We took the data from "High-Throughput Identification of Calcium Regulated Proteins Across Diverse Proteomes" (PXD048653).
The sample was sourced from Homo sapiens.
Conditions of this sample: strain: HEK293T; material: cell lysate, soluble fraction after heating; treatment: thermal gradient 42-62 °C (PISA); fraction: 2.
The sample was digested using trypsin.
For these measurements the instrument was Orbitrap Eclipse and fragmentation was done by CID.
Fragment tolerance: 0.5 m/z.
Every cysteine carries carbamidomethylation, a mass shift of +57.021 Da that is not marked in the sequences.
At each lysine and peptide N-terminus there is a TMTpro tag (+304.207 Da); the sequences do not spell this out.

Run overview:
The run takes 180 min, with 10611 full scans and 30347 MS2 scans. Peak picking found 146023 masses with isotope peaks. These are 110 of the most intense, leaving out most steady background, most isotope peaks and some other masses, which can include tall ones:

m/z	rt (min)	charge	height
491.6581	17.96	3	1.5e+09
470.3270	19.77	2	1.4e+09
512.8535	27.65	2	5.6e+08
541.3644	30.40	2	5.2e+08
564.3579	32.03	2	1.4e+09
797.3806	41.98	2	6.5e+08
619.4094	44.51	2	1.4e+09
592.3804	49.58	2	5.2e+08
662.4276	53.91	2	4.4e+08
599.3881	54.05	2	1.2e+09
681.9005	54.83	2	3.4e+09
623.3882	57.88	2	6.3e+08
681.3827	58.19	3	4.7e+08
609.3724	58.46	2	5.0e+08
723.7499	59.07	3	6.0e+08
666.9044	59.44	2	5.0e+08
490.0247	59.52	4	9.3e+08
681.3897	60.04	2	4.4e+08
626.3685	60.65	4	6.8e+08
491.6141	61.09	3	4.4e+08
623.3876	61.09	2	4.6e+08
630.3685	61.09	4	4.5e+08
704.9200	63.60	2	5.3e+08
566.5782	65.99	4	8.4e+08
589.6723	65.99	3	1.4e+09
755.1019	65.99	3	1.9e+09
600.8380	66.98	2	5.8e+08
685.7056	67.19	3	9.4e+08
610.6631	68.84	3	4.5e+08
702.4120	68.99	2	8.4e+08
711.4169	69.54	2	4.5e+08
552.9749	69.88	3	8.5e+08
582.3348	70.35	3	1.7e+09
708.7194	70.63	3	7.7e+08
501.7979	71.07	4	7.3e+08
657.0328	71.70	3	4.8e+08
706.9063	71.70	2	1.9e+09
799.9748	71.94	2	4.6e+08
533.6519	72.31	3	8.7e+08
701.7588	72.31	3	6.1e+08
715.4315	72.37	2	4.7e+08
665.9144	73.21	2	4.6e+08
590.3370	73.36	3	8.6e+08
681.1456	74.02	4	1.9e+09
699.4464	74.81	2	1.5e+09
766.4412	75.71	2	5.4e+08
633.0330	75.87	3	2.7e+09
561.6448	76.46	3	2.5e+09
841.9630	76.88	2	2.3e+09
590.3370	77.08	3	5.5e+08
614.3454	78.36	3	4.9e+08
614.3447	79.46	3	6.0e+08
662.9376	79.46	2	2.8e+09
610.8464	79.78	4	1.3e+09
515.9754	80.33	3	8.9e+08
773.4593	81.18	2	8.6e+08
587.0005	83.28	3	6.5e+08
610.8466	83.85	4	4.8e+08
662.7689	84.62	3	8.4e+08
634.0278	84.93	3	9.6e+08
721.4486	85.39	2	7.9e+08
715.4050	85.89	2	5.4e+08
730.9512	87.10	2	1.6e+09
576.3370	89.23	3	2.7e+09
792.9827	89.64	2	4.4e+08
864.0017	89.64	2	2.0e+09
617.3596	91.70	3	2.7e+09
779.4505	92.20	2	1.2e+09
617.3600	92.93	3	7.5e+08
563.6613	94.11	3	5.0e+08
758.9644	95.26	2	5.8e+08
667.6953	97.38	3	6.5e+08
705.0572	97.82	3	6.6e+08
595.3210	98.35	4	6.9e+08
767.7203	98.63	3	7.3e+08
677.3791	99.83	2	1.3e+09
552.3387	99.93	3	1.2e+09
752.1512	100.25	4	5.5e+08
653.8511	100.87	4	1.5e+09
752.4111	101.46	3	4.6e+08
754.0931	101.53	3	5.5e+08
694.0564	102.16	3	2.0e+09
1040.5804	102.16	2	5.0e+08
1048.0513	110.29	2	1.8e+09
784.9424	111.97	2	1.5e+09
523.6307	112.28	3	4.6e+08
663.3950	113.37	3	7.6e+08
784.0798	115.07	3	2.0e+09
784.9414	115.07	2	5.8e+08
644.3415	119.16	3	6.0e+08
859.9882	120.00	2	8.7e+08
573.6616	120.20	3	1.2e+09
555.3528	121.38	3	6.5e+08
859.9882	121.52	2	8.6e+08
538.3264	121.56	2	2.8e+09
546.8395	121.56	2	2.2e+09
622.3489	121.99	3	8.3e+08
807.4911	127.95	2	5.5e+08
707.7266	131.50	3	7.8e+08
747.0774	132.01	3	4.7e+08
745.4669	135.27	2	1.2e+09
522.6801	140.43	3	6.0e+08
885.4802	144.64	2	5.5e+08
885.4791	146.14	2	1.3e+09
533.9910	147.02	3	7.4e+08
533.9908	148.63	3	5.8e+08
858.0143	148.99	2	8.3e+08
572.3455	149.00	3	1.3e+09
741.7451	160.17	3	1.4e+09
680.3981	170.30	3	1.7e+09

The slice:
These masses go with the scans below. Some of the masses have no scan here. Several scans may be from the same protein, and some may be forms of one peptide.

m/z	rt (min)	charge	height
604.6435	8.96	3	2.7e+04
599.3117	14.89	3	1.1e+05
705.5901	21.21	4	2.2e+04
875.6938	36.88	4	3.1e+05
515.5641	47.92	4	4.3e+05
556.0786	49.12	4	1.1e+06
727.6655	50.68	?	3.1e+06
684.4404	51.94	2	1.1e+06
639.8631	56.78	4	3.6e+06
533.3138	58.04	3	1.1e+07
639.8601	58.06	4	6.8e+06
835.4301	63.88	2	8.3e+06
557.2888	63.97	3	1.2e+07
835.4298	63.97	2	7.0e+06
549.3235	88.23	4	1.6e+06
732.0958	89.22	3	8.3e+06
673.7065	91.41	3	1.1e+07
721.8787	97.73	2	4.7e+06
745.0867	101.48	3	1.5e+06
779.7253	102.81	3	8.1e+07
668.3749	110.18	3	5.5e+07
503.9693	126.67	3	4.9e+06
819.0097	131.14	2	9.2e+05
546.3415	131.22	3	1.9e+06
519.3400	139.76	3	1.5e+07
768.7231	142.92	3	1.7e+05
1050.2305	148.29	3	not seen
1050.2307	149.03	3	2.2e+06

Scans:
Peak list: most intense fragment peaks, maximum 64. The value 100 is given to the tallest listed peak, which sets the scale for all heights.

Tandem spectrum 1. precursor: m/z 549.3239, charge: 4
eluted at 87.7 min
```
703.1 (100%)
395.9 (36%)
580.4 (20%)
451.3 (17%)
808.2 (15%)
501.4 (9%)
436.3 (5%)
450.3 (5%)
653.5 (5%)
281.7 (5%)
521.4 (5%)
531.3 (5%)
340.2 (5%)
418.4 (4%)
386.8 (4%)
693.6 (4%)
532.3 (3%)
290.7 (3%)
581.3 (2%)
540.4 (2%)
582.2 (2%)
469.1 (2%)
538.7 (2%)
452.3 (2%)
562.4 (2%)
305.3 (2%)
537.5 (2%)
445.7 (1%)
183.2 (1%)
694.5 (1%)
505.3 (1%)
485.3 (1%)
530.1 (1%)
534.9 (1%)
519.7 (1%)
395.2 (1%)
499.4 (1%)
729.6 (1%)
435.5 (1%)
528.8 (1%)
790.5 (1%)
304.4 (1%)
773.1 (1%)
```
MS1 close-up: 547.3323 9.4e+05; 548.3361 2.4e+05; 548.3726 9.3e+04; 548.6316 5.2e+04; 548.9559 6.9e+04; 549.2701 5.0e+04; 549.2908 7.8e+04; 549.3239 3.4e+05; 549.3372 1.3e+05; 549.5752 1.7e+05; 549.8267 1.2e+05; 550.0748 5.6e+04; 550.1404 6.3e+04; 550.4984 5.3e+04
Peptide candidates:
  IMTSDSRPIVPLEK [99%]
Protein: Nuclear receptor coactivator 7 (NCOA7, Q8NI08)
Ion assignments: 290.7 y2++; 395.9 y4++; 418.4 b1; 451.3 y1; 452.3 y1 13C; 521.4 a2; 531.3 b2-H2O; 580.4 y2; 581.3 y2 13C; 653.5 b9++; 693.6 y3; 694.5 y3 13C; 703.1 b10++; 808.2 b12++

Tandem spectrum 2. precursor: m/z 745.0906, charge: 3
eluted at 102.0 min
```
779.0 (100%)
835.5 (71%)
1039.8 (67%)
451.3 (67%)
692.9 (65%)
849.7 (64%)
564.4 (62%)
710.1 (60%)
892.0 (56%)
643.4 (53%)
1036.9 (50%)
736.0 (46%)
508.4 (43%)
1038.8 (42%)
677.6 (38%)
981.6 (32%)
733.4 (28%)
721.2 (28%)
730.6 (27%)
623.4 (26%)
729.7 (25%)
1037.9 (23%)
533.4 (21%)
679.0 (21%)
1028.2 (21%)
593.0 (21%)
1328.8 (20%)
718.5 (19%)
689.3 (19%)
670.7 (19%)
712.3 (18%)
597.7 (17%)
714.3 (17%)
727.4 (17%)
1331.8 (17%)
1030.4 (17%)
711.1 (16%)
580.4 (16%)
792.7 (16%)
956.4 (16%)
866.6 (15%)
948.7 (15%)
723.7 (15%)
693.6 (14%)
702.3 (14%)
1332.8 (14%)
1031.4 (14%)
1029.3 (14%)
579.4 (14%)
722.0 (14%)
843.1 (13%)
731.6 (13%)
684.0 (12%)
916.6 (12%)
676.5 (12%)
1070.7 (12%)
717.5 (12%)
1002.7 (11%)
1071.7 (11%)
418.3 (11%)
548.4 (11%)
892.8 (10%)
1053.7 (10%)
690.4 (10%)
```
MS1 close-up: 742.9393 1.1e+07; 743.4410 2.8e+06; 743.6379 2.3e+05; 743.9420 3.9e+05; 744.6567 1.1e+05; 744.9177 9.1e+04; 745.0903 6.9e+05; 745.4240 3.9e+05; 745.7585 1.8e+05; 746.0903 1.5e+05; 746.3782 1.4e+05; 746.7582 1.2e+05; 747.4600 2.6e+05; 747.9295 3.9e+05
Peptide candidates:
  RGNFYQNTVGDLLK [99%]
Protein: 2-5A-dependent ribonuclease (RNASEL, Q05823)
Ion assignments: 451.3 y1; 564.4 y2; 593.0 b7++; 643.4 b8++; 677.6 y3; 684.0 b9-H2O++; 692.9 b9++; 779.0 b11++; 792.7 y4 or y11-H2O++; 835.5 b12++; 849.7 y5; 892.0 b13++; 948.7 y6; 1070.7 b6

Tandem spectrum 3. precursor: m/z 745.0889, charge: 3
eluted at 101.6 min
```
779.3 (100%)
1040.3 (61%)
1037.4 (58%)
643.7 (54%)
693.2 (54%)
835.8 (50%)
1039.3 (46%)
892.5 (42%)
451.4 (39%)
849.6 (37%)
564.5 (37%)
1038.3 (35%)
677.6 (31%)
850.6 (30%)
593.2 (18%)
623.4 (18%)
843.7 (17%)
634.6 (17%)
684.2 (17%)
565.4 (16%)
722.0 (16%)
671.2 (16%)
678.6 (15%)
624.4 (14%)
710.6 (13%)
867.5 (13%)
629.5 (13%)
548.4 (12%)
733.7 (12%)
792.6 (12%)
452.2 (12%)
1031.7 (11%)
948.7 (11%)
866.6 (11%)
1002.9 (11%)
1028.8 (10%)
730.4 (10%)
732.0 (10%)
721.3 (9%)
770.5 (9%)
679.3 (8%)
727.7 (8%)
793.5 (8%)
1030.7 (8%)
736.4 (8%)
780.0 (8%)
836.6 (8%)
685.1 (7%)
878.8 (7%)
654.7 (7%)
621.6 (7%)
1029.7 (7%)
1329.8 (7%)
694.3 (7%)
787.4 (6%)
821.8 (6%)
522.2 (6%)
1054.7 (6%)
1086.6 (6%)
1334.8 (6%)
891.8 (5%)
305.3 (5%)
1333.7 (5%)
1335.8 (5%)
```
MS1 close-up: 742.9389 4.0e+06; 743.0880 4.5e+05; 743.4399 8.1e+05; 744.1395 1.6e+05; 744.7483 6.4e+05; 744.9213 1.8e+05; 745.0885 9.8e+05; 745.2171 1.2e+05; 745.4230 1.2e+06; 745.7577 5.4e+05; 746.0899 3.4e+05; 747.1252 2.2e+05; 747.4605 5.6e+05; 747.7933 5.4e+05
The same precursor as scan 2 and at about the same time. Recurring here: scan 2's b9++, b11++, b12++, y1, y2, y3, y5 and y6.
Peptide candidates:
  RGNFYQNTVGDLLK [99%]
Protein: 2-5A-dependent ribonuclease (RNASEL, Q05823)
Ion assignments: 451.4 y1; 452.2 y1 13C; 564.5 y2; 565.4 y2 13C; 593.2 b7++; 643.7 b8++; 677.6 y3; 678.6 y3 13C; 693.2 b9++; 721.3 b10++; 779.3 b11++; 792.6 y4; 835.8 b12++; 849.6 y5; 948.7 y6

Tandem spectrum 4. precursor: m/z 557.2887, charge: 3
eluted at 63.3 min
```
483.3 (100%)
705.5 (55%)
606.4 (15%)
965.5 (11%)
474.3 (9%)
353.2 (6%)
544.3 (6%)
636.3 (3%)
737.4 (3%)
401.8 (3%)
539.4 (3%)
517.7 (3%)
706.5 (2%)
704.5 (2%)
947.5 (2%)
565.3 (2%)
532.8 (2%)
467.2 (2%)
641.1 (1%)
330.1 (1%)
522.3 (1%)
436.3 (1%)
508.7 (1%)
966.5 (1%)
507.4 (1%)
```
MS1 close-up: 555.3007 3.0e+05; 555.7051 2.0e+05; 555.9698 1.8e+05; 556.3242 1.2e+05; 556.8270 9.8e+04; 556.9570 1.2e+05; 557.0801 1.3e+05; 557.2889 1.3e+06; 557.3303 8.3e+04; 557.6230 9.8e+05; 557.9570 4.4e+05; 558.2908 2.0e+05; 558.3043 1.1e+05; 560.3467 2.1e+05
Peptide candidates:
  SDVVPMTAENFR [99%]
Protein: Peptidyl-prolyl cis-trans isomerase E (PPIE, Q9UNP9)
Ion assignments: 353.2 b4++; 401.8 b5++; 436.3 y3; 474.3 y8-H2O++; 483.3 y8++; 507.4 b2; 517.7 b7++; 544.3 b8-H2O++; 565.3 y4; 606.4 b3; 636.3 y5; 705.5 b4; 706.5 b4 13C; 737.4 y6; 965.5 y8; 966.5 y8 13C

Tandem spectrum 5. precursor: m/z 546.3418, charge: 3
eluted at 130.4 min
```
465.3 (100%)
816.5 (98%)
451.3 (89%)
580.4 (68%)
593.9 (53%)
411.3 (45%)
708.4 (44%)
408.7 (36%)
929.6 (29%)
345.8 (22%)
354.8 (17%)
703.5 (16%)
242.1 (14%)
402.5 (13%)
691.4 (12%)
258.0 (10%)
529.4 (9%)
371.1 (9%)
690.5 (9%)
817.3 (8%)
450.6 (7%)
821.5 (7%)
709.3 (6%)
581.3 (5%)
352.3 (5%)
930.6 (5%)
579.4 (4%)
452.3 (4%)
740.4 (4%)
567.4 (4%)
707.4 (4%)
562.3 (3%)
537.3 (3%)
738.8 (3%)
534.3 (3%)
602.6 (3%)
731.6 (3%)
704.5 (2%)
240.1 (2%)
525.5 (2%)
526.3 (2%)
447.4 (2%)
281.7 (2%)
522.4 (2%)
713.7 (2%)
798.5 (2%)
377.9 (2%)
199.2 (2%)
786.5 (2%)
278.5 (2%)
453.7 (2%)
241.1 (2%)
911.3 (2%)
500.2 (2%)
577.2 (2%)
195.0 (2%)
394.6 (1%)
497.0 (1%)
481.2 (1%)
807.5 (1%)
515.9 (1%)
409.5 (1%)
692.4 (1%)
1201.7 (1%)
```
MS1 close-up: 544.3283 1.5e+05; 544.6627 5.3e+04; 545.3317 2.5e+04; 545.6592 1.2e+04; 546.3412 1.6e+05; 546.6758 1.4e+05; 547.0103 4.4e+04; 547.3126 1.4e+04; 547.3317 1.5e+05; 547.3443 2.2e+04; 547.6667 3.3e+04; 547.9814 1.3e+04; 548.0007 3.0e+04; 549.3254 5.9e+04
Peptide candidates:
  VLDAIIQEK [99%]
Protein: Structural maintenance of chromosomes protein 4 (SMC4, Q9NTJ3)
Ion assignments: 352.3 b4++; 354.8 y3++; 408.7 b5++; 411.3 y4++; 451.3 y1; 452.3 y1 13C; 465.3 b6++; 529.4 b7++; 562.3 y2-H2O; 580.4 y2; 581.3 y2 13C; 593.9 b8++; 690.5 y3-H2O; 691.4 y3-NH3; 692.4 y3-NH3 13C; 703.5 b4; 704.5 b4 13C; 708.4 y3; 709.3 y3 13C; 816.5 b5; 817.3 b5 13C; 821.5 y4; 929.6 b6; 930.6 b6 13C

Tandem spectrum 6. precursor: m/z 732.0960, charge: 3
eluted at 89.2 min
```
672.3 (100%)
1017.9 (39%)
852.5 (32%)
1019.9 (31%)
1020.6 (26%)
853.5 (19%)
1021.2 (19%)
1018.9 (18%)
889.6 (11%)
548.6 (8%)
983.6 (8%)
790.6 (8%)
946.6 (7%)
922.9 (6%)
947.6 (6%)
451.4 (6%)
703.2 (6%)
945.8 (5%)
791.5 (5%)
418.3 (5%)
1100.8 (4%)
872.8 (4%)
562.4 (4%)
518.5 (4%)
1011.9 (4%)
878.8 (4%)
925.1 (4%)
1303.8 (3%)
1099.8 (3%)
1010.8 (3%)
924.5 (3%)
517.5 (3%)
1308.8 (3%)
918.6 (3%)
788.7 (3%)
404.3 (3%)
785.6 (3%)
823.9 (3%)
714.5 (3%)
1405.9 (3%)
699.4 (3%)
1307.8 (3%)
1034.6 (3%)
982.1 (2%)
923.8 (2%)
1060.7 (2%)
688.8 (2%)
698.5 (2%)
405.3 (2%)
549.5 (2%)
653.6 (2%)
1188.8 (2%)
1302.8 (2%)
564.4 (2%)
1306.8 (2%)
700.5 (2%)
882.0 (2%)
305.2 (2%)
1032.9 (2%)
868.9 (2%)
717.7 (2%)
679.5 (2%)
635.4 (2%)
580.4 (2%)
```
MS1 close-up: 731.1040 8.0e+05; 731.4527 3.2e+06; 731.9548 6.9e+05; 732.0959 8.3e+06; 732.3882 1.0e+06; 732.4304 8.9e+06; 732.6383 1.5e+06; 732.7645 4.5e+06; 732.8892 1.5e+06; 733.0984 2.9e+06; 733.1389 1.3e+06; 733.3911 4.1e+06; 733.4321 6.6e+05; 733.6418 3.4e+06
The same neutral mass as scan 1, at another charge, but 2 min later. The peaks in common include scan 1's b1, b9++, y1 and y2.
Peptide candidates:
  IMTSDSRPIVPLEK [99%]
Protein: Nuclear receptor coactivator 7 (NCOA7, Q8NI08)
Ion assignments: 418.3 b1; 451.4 y1; 548.6 b7++; 562.4 y2-H2O; 580.4 y2; 653.6 b9++; 672.3 y9++; 790.6 y4; 791.5 y4 13C; 852.5 b5; 853.5 b5 13C; 1099.8 y7

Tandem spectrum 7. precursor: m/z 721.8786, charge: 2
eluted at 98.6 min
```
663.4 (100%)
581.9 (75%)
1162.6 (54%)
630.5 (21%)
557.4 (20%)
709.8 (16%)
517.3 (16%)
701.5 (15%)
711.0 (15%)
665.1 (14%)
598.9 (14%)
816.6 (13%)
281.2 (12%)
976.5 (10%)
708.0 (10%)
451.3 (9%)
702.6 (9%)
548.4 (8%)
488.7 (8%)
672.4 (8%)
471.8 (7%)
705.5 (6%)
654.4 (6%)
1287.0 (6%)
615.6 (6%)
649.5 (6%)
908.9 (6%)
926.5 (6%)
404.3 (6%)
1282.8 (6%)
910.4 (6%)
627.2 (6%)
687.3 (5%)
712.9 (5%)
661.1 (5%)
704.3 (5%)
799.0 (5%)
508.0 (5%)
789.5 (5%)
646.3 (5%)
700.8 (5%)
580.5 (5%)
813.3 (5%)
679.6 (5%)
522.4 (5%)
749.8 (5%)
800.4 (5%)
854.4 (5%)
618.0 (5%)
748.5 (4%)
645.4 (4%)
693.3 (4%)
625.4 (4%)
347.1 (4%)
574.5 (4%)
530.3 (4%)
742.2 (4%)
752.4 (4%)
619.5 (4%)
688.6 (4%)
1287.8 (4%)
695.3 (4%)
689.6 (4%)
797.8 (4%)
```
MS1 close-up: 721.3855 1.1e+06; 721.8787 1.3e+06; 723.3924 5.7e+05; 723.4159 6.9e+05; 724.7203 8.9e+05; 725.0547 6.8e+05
Peptide candidates:
  VIIADCGEYV [99%]
Protein: Peptidyl-prolyl cis-trans isomerase E (PPIE, Q9UNP9)
Ion assignments: 281.2 y2; 404.3 b1; 517.3 b2; 627.2 y5; 630.5 b3; 701.5 b4; 712.9 prec-H2O++; 813.3 y7; 816.6 b5; 926.5 y8; 976.5 b6; 1162.6 b8

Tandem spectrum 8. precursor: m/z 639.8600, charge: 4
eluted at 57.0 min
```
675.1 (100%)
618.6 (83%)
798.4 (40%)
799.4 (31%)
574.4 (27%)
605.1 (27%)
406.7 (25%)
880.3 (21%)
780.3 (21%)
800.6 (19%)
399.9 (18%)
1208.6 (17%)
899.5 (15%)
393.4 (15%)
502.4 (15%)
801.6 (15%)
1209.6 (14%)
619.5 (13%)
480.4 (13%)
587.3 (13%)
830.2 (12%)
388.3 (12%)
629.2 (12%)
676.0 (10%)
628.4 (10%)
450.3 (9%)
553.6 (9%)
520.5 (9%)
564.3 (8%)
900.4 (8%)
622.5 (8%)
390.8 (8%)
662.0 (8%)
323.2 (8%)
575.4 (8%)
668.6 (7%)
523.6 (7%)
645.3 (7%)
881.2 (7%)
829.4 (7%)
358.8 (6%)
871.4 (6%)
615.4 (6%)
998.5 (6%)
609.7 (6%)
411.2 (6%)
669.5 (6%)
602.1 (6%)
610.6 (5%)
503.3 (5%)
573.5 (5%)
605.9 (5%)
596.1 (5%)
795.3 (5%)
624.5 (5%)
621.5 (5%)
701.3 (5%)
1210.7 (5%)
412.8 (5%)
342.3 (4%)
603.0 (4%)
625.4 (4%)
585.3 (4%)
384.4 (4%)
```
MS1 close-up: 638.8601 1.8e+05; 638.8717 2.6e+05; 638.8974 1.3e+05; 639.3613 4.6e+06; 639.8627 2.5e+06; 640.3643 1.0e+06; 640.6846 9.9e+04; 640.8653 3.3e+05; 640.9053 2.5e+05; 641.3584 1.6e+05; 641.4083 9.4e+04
Peptide candidates:
  GPDAASKLPLVTPHTQCR [99%]
Protein: 26S proteasome regulatory subunit 4 (PSMC1, P62191)
Ion assignments: 399.9 y6++; 450.3 y7++; 564.3 y4; 574.4 b3; 575.4 b3 13C; 605.1 y10++; 618.6 b7++; 645.3 b4; 675.1 b8++; 701.3 y5; 780.3 b10++; 798.4 y6; 880.3 b12++; 899.5 y7; 900.4 y7 13C; 998.5 y8; 1208.6 y10; 1209.6 y10 13C

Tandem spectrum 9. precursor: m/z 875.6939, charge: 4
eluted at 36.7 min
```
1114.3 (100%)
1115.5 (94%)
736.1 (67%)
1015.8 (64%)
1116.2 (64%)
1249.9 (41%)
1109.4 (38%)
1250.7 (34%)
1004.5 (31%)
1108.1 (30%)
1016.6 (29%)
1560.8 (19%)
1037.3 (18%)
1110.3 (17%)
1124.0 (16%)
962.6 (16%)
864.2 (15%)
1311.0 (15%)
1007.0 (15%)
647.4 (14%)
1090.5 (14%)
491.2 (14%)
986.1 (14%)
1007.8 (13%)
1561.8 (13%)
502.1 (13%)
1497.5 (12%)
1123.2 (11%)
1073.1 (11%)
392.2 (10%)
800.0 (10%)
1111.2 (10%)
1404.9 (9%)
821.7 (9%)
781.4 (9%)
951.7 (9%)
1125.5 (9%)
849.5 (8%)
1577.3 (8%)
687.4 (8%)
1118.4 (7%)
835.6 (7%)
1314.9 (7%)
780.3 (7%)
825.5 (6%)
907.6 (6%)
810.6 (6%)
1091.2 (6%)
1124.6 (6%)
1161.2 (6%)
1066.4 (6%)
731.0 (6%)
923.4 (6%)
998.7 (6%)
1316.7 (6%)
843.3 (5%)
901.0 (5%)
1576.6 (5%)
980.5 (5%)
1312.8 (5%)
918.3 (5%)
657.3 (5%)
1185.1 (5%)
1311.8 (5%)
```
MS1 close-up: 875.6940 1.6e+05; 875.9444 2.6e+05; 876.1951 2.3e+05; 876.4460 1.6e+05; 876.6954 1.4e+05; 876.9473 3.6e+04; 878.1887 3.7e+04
Peptide candidates:
  SVPSGNRPQQDQQGRPLSVQQQMMQQSR [90%]
Protein: Trinucleotide repeat-containing gene 6A protein (TNRC6A, Q8NDV7)
Ion assignments: 392.2 b1; 491.2 b2; 502.1 b7++; 647.4 a4 or b15+++; 657.3 b4-H2O; 736.1 b11++; 780.3 y6; 800.0 b12++; 864.2 b13++; 951.7 y16++; 1015.8 y17++; 1073.1 y18++; 1109.4 b27+++; 1249.9 y21++; 1560.8 y13; 1561.8 y13 13C

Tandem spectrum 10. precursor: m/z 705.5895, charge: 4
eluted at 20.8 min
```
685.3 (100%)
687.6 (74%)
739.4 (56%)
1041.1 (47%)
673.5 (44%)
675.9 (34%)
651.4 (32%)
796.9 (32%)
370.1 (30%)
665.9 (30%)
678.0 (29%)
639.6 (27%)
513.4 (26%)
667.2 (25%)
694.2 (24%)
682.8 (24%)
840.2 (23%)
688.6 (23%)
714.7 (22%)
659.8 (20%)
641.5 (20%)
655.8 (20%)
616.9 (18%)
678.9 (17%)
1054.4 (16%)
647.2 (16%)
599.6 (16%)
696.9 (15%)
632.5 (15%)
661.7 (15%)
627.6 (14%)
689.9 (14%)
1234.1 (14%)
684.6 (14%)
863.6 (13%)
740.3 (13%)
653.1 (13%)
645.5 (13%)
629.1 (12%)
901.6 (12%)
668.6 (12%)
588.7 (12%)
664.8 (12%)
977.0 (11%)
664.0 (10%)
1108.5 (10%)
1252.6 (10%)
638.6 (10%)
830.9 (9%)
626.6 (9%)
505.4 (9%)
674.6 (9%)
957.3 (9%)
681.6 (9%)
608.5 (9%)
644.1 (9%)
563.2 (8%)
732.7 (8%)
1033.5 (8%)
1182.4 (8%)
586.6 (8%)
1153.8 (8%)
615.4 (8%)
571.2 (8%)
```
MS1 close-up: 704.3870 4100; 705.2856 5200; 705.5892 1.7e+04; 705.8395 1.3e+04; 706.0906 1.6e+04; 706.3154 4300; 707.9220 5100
Peptide candidates:
  REEGPPPPSPDGASSDAEPEPPSGR [90%]
Protein: Structural maintenance of chromosomes protein 4 (SMC4, Q9NTJ3)
Ion assignments: 513.4 y5; 571.2 y11++; 626.6 b9++; 739.4 y7; 740.3 y7 13C; 796.9 b13++; 840.2 b14++; 1041.1 b18++; 1054.4 y10

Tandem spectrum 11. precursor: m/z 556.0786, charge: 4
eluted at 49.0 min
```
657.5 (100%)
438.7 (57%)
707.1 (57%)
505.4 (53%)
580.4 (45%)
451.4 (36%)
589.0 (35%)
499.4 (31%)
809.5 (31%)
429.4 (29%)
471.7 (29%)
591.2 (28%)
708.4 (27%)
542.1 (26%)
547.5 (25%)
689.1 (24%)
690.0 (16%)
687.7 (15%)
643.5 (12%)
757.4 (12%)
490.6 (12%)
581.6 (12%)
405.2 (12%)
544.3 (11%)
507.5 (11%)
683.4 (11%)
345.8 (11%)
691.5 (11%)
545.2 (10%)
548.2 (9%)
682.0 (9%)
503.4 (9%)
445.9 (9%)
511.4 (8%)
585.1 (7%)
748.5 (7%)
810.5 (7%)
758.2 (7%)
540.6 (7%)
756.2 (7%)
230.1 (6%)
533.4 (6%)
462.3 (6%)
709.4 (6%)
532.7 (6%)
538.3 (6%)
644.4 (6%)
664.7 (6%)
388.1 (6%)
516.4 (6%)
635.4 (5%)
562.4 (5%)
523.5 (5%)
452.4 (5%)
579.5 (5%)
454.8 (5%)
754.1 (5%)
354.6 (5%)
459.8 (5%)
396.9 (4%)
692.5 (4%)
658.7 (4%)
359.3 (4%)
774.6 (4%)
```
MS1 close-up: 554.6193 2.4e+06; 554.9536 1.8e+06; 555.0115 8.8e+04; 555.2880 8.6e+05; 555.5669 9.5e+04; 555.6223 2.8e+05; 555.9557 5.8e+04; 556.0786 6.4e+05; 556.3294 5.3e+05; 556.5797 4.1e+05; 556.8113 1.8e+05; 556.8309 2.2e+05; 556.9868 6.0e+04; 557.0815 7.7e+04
Peptide candidates:
  RLTPLQYHVTQEK [99%]
Protein: Methionine-R-sulfoxide reductase B3 (MSRB3, Q8IXL7)
Ion assignments: 405.2 y4++; 438.7 b8+++; 451.4 y1; 452.4 y1 13C; 505.4 b10+++; 507.5 b6++; 523.5 y6++; 548.2 b11+++; 562.4 y2-H2O; 580.4 y2; 589.0 b7++; 591.2 b12+++; 657.5 b8++; 691.5 y3-NH3; 692.5 y3-NH3 13C; 707.1 b9++; 708.4 y3; 709.4 y3 13C; 757.4 b10++; 809.5 y4; 810.5 y4 13C

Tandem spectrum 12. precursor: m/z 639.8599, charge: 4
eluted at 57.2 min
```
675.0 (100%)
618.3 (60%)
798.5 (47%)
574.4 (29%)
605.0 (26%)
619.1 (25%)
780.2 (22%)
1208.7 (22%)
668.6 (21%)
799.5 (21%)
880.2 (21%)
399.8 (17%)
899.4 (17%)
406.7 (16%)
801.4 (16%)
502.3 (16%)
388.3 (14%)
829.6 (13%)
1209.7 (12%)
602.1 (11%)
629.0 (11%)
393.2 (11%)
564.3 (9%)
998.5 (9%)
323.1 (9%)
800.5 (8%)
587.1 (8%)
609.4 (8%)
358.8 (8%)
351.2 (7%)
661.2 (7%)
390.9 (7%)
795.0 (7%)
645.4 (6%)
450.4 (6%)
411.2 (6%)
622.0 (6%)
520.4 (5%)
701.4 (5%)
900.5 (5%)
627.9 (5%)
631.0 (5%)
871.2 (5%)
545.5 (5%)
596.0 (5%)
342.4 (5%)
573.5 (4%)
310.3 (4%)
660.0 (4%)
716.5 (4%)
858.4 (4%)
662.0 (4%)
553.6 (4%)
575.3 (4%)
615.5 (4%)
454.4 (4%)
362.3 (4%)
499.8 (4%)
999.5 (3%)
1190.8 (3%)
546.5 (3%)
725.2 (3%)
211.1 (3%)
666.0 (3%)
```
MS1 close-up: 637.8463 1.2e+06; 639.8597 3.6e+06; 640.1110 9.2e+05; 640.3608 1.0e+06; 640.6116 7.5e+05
The same precursor as scan 8 and at about the same time. The peaks in common include that scan's y5, y6, y6++, y7, y7++, y8, y10 and y10++.
Peptide candidates:
  GPDAASKLPLVTPHTQCR [99%]
Protein: 26S proteasome regulatory subunit 4 (PSMC1, P62191)
Ion assignments: 351.2 y5++; 362.3 b1; 399.8 y6++; 450.4 y7++; 499.8 y8++; 564.3 y4; 574.4 b3; 575.3 b3 13C; 605.0 y10++; 618.3 b7++; 645.4 b4; 675.0 b8++; 701.4 y5; 716.5 b5; 780.2 b10++; 798.5 y6; 799.5 y6 13C; 829.6 b11++; 871.2 b12-H2O++; 880.2 b12++; 899.4 y7; 900.5 y7 13C; 998.5 y8; 999.5 y8 13C; 1208.7 y10; 1209.7 y10 13C

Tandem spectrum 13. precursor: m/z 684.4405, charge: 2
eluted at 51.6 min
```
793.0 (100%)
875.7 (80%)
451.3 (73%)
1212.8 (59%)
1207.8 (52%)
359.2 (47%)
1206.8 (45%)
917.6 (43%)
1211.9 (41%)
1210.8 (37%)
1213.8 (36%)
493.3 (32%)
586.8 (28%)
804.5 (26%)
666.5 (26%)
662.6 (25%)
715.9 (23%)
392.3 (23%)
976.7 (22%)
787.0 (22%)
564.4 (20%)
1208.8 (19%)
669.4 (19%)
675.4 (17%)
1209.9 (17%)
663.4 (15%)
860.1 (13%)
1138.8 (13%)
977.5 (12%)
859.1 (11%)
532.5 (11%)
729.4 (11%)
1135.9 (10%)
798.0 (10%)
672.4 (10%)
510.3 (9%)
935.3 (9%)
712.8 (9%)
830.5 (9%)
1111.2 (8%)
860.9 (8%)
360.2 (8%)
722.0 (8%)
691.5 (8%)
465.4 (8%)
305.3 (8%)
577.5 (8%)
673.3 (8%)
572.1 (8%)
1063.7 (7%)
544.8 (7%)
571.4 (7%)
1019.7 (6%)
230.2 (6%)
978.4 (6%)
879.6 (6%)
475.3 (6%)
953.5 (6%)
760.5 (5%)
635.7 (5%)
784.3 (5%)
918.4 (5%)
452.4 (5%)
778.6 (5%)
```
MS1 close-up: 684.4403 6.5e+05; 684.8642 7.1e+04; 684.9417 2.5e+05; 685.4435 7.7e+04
Peptide candidates:
  STPTLIK [90%]
Protein: Myocardin-related transcription factor A (MRTFA, Q969V6)
Ion assignments: 392.3 b1; 451.3 y1; 452.4 y1 13C; 465.4 a2; 475.3 b2-H2O; 493.3 b2; 564.4 y2; 675.4 prec-H2O++; 691.5 b4; 760.5 y4-H2O; 778.6 y4; 804.5 b5; 875.7 y5; 917.6 b6; 918.4 b6 13C; 976.7 y6; 977.5 y6 13C

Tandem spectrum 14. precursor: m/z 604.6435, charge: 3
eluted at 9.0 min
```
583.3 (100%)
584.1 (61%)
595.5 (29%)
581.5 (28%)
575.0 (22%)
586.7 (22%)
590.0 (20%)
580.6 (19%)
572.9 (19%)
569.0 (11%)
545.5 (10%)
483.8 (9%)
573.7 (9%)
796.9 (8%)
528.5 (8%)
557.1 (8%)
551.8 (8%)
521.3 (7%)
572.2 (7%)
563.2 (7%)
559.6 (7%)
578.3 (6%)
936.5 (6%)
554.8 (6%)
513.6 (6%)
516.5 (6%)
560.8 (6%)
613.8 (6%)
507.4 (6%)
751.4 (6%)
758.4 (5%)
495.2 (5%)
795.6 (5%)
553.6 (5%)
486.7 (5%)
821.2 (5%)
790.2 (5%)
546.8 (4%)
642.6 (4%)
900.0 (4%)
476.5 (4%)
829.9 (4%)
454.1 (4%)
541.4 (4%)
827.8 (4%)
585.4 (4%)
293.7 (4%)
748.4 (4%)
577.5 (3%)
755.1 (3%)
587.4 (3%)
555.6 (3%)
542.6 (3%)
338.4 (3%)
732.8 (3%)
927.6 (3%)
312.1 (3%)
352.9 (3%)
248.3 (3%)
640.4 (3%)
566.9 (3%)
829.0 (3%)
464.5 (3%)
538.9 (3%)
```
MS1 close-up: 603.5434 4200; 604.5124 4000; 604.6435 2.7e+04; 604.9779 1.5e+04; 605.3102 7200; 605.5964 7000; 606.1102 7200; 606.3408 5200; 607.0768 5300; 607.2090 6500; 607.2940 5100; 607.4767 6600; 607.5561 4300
Peptide candidates:
  CASQVGM[Oxidation]TAPGTRR [90%]
Protein: Calponin-2 (CNN2, Q99439)
Ion assignments: 595.5 y11++; 751.4 b4; 758.4 y7

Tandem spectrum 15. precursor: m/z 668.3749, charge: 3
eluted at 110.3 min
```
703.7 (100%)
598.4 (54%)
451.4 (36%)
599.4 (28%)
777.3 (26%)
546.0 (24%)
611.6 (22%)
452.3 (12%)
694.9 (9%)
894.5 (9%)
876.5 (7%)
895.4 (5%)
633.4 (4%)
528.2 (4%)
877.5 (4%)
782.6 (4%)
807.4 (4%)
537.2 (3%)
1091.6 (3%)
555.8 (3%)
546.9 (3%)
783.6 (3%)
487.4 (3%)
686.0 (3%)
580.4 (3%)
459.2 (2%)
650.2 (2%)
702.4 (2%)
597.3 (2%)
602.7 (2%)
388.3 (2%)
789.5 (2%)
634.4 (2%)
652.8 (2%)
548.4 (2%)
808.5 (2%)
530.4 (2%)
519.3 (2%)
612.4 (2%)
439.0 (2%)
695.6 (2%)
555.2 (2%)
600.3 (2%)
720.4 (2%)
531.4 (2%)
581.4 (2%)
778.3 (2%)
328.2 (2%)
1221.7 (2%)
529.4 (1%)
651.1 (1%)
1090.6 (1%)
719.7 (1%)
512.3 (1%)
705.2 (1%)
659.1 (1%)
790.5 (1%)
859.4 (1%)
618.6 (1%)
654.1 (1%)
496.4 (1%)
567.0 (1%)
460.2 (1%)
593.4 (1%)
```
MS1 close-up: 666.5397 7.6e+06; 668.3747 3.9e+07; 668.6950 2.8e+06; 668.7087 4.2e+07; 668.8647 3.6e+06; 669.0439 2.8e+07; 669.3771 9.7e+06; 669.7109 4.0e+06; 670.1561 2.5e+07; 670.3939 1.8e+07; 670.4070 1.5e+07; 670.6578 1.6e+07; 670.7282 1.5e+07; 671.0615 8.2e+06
Peptide candidates:
  DVNSSSPVMLAFK [99%]
Protein: Translin-associated protein X (TSNAX, Q99598)
Ion assignments: 451.4 y1; 452.3 y1 13C; 487.4 b7-H2O++; 546.0 b8++; 555.8 y7++; 580.4 y2-H2O; 598.4 y2; 599.4 y2 13C; 611.6 b9++; 633.4 b3; 634.4 b3 13C; 686.0 y10++; 702.4 b4-H2O; 703.7 b11++; 777.3 b12++; 782.6 y4; 789.5 b5-H2O; 790.5 b5-H2O 13C; 807.4 b5; 808.5 b5 13C; 876.5 b6-H2O; 894.5 b6; 895.4 b6 13C; 1090.6 b8

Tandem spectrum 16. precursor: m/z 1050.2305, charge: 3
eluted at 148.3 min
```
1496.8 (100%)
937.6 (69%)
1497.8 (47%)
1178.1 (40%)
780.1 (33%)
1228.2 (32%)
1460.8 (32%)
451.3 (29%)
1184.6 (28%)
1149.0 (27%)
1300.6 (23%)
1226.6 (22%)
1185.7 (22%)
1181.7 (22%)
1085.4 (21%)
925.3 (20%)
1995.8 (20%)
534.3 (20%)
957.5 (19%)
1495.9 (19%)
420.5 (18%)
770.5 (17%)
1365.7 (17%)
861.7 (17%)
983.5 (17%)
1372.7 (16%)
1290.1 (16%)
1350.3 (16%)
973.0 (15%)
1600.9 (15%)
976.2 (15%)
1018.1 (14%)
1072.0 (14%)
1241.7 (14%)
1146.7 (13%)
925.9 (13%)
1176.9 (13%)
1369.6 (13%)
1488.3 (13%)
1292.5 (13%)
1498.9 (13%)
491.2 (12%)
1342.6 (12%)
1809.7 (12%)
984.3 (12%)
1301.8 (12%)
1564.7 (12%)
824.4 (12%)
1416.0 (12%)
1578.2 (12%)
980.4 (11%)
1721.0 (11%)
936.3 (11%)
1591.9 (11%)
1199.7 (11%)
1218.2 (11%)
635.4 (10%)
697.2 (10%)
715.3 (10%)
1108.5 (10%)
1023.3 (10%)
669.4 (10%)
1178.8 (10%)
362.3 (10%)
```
Peptide candidates:
  DNYPPSFKYEDFGPLFTAK [99%]
Protein: Plasma alpha-L-fucosidase (FUCA2, Q9BTY2)
Ion assignments: 451.3 y1; 534.3 b2; 669.4 a3; 715.3 y10++; 770.5 y4; 925.9 b10++; 1085.4 b13++; 1108.5 b7-NH3; 1178.1 y15++; 1184.6 y8; 1185.7 y8 13C; 1226.6 y16++; 1365.7 y18++; 1591.9 y11; 1721.0 b9

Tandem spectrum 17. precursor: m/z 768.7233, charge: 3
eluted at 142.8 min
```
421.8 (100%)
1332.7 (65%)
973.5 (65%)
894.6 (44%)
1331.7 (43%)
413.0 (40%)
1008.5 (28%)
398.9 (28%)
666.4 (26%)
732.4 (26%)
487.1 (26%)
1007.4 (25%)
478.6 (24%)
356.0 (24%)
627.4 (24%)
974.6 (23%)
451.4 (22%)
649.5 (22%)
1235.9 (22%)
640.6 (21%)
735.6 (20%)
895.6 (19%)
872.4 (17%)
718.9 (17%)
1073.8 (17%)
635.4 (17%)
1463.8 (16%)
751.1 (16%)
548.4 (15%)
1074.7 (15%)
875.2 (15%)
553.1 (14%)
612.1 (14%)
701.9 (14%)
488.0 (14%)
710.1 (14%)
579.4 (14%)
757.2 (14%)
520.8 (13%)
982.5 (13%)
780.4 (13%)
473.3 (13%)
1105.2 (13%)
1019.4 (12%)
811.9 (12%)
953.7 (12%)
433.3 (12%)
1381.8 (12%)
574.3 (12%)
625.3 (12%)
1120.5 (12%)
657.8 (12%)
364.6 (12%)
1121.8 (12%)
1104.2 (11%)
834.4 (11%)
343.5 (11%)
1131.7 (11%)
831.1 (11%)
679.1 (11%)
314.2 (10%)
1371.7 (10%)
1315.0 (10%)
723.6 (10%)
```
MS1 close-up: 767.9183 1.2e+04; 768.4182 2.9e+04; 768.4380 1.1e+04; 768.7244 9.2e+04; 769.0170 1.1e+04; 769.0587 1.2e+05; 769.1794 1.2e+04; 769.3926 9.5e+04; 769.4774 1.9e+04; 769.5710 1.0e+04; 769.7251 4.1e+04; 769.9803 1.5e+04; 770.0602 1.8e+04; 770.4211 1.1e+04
Peptide candidates:
  GAGHTNMPNLLNTMMELR [99%]
Protein: Chromodomain-helicase-DNA-binding protein 8 (CHD8, Q9HCK8)
Ion assignments: 314.2 b4++; 364.6 b5++; 413.0 b6-H2O++; 421.8 b6++; 433.3 b2; 548.4 y4; 627.4 b4; 649.5 b10++; 666.4 y11++; 780.4 y6; 894.6 y7; 895.6 y7 13C; 973.5 b7; 974.6 b7 13C; 1007.4 y8; 1120.5 y9; 1331.7 y11

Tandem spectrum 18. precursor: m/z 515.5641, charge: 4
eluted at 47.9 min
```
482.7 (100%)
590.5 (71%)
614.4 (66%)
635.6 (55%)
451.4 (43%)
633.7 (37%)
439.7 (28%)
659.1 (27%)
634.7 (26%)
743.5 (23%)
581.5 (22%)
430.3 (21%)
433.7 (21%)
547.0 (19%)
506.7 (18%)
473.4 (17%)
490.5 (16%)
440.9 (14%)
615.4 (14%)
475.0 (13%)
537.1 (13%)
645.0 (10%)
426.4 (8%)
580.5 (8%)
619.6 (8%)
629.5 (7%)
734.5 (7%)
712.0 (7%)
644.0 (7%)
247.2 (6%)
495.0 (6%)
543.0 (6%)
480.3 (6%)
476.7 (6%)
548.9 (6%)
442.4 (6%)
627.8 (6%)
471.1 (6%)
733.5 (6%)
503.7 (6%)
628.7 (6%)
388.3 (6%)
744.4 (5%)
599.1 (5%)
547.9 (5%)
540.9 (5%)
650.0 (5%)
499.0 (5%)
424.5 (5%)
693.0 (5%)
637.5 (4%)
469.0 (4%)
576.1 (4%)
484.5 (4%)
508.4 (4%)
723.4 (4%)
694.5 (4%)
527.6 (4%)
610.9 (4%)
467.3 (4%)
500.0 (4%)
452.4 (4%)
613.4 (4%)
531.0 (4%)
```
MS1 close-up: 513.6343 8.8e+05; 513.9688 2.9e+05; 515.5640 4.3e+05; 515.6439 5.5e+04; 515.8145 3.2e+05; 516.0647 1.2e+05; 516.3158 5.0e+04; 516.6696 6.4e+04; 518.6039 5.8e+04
Peptide candidates:
  KLELSHEYK [98%]
Protein: Chromodomain-helicase-DNA-binding protein 8 (CHD8, Q9HCK8)
Ion assignments: 439.7 b6+++; 451.4 y1; 452.4 y1 13C; 482.7 b7+++; 490.5 b3++; 537.1 b8+++; 547.0 b4++; 581.5 b5-H2O++; 590.5 b5++; 614.4 y2; 615.4 y2 13C; 659.1 b6++; 743.5 y3; 744.4 y3 13C

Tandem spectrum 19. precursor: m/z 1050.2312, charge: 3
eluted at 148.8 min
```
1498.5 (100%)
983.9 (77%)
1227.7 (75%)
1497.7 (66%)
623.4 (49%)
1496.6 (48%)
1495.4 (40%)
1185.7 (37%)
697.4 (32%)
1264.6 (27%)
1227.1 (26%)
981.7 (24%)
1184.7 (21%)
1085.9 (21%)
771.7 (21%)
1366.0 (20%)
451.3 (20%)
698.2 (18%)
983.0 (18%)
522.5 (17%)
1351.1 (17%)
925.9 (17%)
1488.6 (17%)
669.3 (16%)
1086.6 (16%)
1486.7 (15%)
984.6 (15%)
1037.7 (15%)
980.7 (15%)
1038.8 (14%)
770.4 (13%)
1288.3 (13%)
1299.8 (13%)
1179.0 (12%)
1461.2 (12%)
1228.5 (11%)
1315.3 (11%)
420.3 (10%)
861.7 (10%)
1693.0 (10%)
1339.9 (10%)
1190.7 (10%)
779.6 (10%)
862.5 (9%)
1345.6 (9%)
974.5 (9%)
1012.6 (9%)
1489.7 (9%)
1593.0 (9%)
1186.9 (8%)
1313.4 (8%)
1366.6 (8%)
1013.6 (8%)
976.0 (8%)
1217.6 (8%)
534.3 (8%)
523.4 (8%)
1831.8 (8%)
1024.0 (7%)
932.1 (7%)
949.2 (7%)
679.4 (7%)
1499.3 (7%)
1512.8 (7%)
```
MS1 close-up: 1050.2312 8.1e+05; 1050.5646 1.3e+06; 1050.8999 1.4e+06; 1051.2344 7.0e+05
Same precursor as scan 16 and at about the same time. Recurring here: that scan's b2, b10++, y1, y4 and y8.
Peptide candidates:
  DNYPPSFKYEDFGPLFTAK [99%]
Protein: Plasma alpha-L-fucosidase (FUCA2, Q9BTY2)
Ion assignments: 420.3 b1; 451.3 y1; 522.5 y2; 523.4 y2 13C; 534.3 b2; 623.4 y3; 669.3 a3; 679.4 b3-H2O; 697.4 b3; 698.2 b3 13C; 770.4 y4; 779.6 b8++; 925.9 b10++; 980.7 y6; 983.0 b11++; 1012.6 y12++; 1037.7 y7; 1086.6 y13++; 1184.7 y8; 1217.6 y16-H2O++; 1227.1 y16++; 1299.8 y9; 1831.8 b10-H2O

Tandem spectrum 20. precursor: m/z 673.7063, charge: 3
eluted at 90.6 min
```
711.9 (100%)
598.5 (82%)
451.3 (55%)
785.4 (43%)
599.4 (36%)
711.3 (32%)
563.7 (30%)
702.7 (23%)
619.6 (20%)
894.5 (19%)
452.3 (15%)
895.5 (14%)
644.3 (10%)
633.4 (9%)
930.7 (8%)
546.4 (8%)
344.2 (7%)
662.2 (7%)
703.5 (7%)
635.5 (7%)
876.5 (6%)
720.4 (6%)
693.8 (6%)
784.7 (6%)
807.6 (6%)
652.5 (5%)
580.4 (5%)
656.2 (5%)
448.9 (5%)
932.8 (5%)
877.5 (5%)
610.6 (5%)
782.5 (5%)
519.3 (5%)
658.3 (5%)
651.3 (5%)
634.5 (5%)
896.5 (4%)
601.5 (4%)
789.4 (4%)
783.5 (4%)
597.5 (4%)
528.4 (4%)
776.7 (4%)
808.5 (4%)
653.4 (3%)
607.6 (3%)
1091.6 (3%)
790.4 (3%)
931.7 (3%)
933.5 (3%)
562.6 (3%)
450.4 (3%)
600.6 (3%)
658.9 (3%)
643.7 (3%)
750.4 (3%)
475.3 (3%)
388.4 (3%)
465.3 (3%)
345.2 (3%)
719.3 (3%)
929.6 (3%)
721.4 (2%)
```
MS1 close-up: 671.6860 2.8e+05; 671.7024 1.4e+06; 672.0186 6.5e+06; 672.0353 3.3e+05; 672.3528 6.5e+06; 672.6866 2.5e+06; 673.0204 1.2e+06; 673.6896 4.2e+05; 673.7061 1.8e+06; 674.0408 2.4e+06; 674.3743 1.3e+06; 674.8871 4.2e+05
Compared with scan 15, this peptide measures about 15.99 Da heavier. The peaks in common include scan 15's b3, b5, b6, y1, y2 and y4. Shifted by that mass, divided by the ion's charge: that scan's b9++ to 619.6, b11++ to 711.3, y7++ to 563.7.
Peptide candidates:
  DVNSSSPVM[Oxidation]LAFK [99%]
Protein: Translin-associated protein X (TSNAX, Q99598)
Ion assignments: 451.3 y1; 452.3 y1 13C; 519.3 b2; 563.7 y7++; 580.4 y2-H2O; 598.5 y2; 599.4 y2 13C; 619.6 b9++; 633.4 b3; 634.5 b3 13C; 702.7 b11-H2O++; 711.3 b11++; 720.4 b4; 721.4 b4 13C; 782.5 y4; 789.4 b5-H2O; 807.6 b5; 808.5 b5 13C; 876.5 b6-H2O; 894.5 b6; 929.6 y5

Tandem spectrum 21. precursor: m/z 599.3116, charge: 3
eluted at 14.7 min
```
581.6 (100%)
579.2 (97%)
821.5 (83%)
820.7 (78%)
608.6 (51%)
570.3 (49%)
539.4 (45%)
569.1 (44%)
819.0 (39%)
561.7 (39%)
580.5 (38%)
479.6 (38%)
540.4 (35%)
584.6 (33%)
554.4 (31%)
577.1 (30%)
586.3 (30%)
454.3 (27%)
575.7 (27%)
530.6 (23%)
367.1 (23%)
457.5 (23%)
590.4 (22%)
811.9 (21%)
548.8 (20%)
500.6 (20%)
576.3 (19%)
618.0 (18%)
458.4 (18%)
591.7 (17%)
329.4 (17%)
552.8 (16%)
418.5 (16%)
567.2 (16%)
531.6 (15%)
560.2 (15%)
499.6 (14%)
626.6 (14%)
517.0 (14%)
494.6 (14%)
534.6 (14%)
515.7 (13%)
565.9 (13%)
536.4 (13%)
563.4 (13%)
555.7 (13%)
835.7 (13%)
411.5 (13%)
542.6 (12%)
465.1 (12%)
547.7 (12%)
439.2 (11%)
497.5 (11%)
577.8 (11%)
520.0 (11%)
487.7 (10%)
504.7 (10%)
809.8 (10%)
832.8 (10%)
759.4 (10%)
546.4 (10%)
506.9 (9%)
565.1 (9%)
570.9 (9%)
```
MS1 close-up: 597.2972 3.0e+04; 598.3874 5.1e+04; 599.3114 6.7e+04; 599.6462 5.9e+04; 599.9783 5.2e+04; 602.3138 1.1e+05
Peptide candidates:
  CASQVGMTAPGTRR [90%]
Protein: Calponin-2 (CNN2, Q99439)
Ion assignments: 520.0 b7++; 536.4 b2; 570.3 b8++; 586.3 y5

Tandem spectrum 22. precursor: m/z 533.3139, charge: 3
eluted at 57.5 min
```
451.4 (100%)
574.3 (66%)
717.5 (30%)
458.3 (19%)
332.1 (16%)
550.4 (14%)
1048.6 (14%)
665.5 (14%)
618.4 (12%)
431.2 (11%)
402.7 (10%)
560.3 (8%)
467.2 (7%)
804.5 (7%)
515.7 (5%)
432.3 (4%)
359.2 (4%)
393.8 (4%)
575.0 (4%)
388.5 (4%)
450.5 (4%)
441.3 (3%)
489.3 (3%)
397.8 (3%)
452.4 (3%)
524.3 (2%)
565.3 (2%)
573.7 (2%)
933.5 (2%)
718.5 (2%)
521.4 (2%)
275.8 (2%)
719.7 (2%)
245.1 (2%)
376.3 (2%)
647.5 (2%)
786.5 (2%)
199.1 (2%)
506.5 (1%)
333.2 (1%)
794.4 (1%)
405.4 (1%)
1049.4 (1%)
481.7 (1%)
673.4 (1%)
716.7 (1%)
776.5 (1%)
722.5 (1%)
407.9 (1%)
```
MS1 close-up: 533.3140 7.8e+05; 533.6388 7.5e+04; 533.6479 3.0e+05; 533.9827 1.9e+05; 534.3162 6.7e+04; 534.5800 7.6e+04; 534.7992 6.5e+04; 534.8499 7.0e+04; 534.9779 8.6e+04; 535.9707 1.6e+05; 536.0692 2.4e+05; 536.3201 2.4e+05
Peptide candidates:
  ALEVSEDVK [99%]
Protein: Melanoma-associated antigen D2 (MAGED2, Q9UNF1)
Ion assignments: 359.2 b4++; 376.3 b1; 393.8 b5-H2O++; 397.8 y4++; 402.7 b5++; 441.3 y5++; 451.4 y1; 452.4 y1 13C; 458.3 b6-H2O++; 467.2 b6++; 489.3 b2; 515.7 b7-H2O++; 550.4 y2; 565.3 b8-H2O++; 574.3 b8++; 618.4 b3; 665.5 y3; 717.5 b4; 718.5 b4 13C; 804.5 b5; 933.5 b6; 1048.6 b7; 1049.4 b7 13C

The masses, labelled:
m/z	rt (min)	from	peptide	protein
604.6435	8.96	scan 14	CASQVGM[Oxidation]TAPGTRR	CNN2
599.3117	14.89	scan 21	CASQVGMTAPGTRR	CNN2
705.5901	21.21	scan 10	REEGPPPPSPDGASSDAEPEPPSGR	SMC4
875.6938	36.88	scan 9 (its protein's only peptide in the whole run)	SVPSGNRPQQDQQGRPLSVQQQMMQQSR	TNRC6A (rests on one peptide)
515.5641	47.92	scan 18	KLELSHEYK	CHD8
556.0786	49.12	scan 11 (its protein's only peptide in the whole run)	RLTPLQYHVTQEK	MSRB3 (rests on one peptide)
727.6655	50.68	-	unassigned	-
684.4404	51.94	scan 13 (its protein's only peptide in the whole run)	STPTLIK	MRTFA (rests on one peptide)
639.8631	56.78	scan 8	GPDAASKLPLVTPHTQCR	PSMC1
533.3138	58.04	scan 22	ALEVSEDVK	MAGED2
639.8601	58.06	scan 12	GPDAASKLPLVTPHTQCR	PSMC1
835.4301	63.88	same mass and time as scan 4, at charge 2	SDVVPMTAENFR	PPIE
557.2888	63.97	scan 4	SDVVPMTAENFR	PPIE
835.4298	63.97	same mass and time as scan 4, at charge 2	SDVVPMTAENFR	PPIE
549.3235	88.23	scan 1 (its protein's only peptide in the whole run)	IMTSDSRPIVPLEK	NCOA7 (rests on one peptide)
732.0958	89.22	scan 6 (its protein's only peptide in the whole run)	IMTSDSRPIVPLEK	NCOA7 (rests on one peptide)
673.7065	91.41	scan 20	DVNSSSPVM[Oxidation]LAFK	TSNAX
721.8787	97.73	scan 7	VIIADCGEYV	PPIE
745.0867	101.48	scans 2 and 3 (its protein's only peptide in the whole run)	RGNFYQNTVGDLLK	RNASEL (rests on one peptide)
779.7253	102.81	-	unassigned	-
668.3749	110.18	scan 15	DVNSSSPVMLAFK	TSNAX
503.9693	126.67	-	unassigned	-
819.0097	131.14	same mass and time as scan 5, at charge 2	VLDAIIQEK	SMC4
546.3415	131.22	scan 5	VLDAIIQEK	SMC4
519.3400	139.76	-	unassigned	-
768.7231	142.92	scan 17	GAGHTNMPNLLNTMMELR	CHD8
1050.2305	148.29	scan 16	DNYPPSFKYEDFGPLFTAK	FUCA2
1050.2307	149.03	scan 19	DNYPPSFKYEDFGPLFTAK	FUCA2

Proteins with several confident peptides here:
- Scans 4 and 7: 2 peptides of Peptidyl-prolyl cis-trans isomerase E (PPIE, Q9UNP9). These scans cover residues 162-173 and 292-301 of its 301 residues.
- Scans 5 and 10: 2 peptides of Structural maintenance of chromosomes protein 4 (SMC4, Q9NTJ3). These scans cover residues 14-38 and 599-607 of its 1288 residues.
- Scans 17 and 18: 2 peptides of Chromodomain-helicase-DNA-binding protein 8 (CHD8, Q9HCK8). These scans cover residues 798-806 and 1075-1092 of its 2581 residues.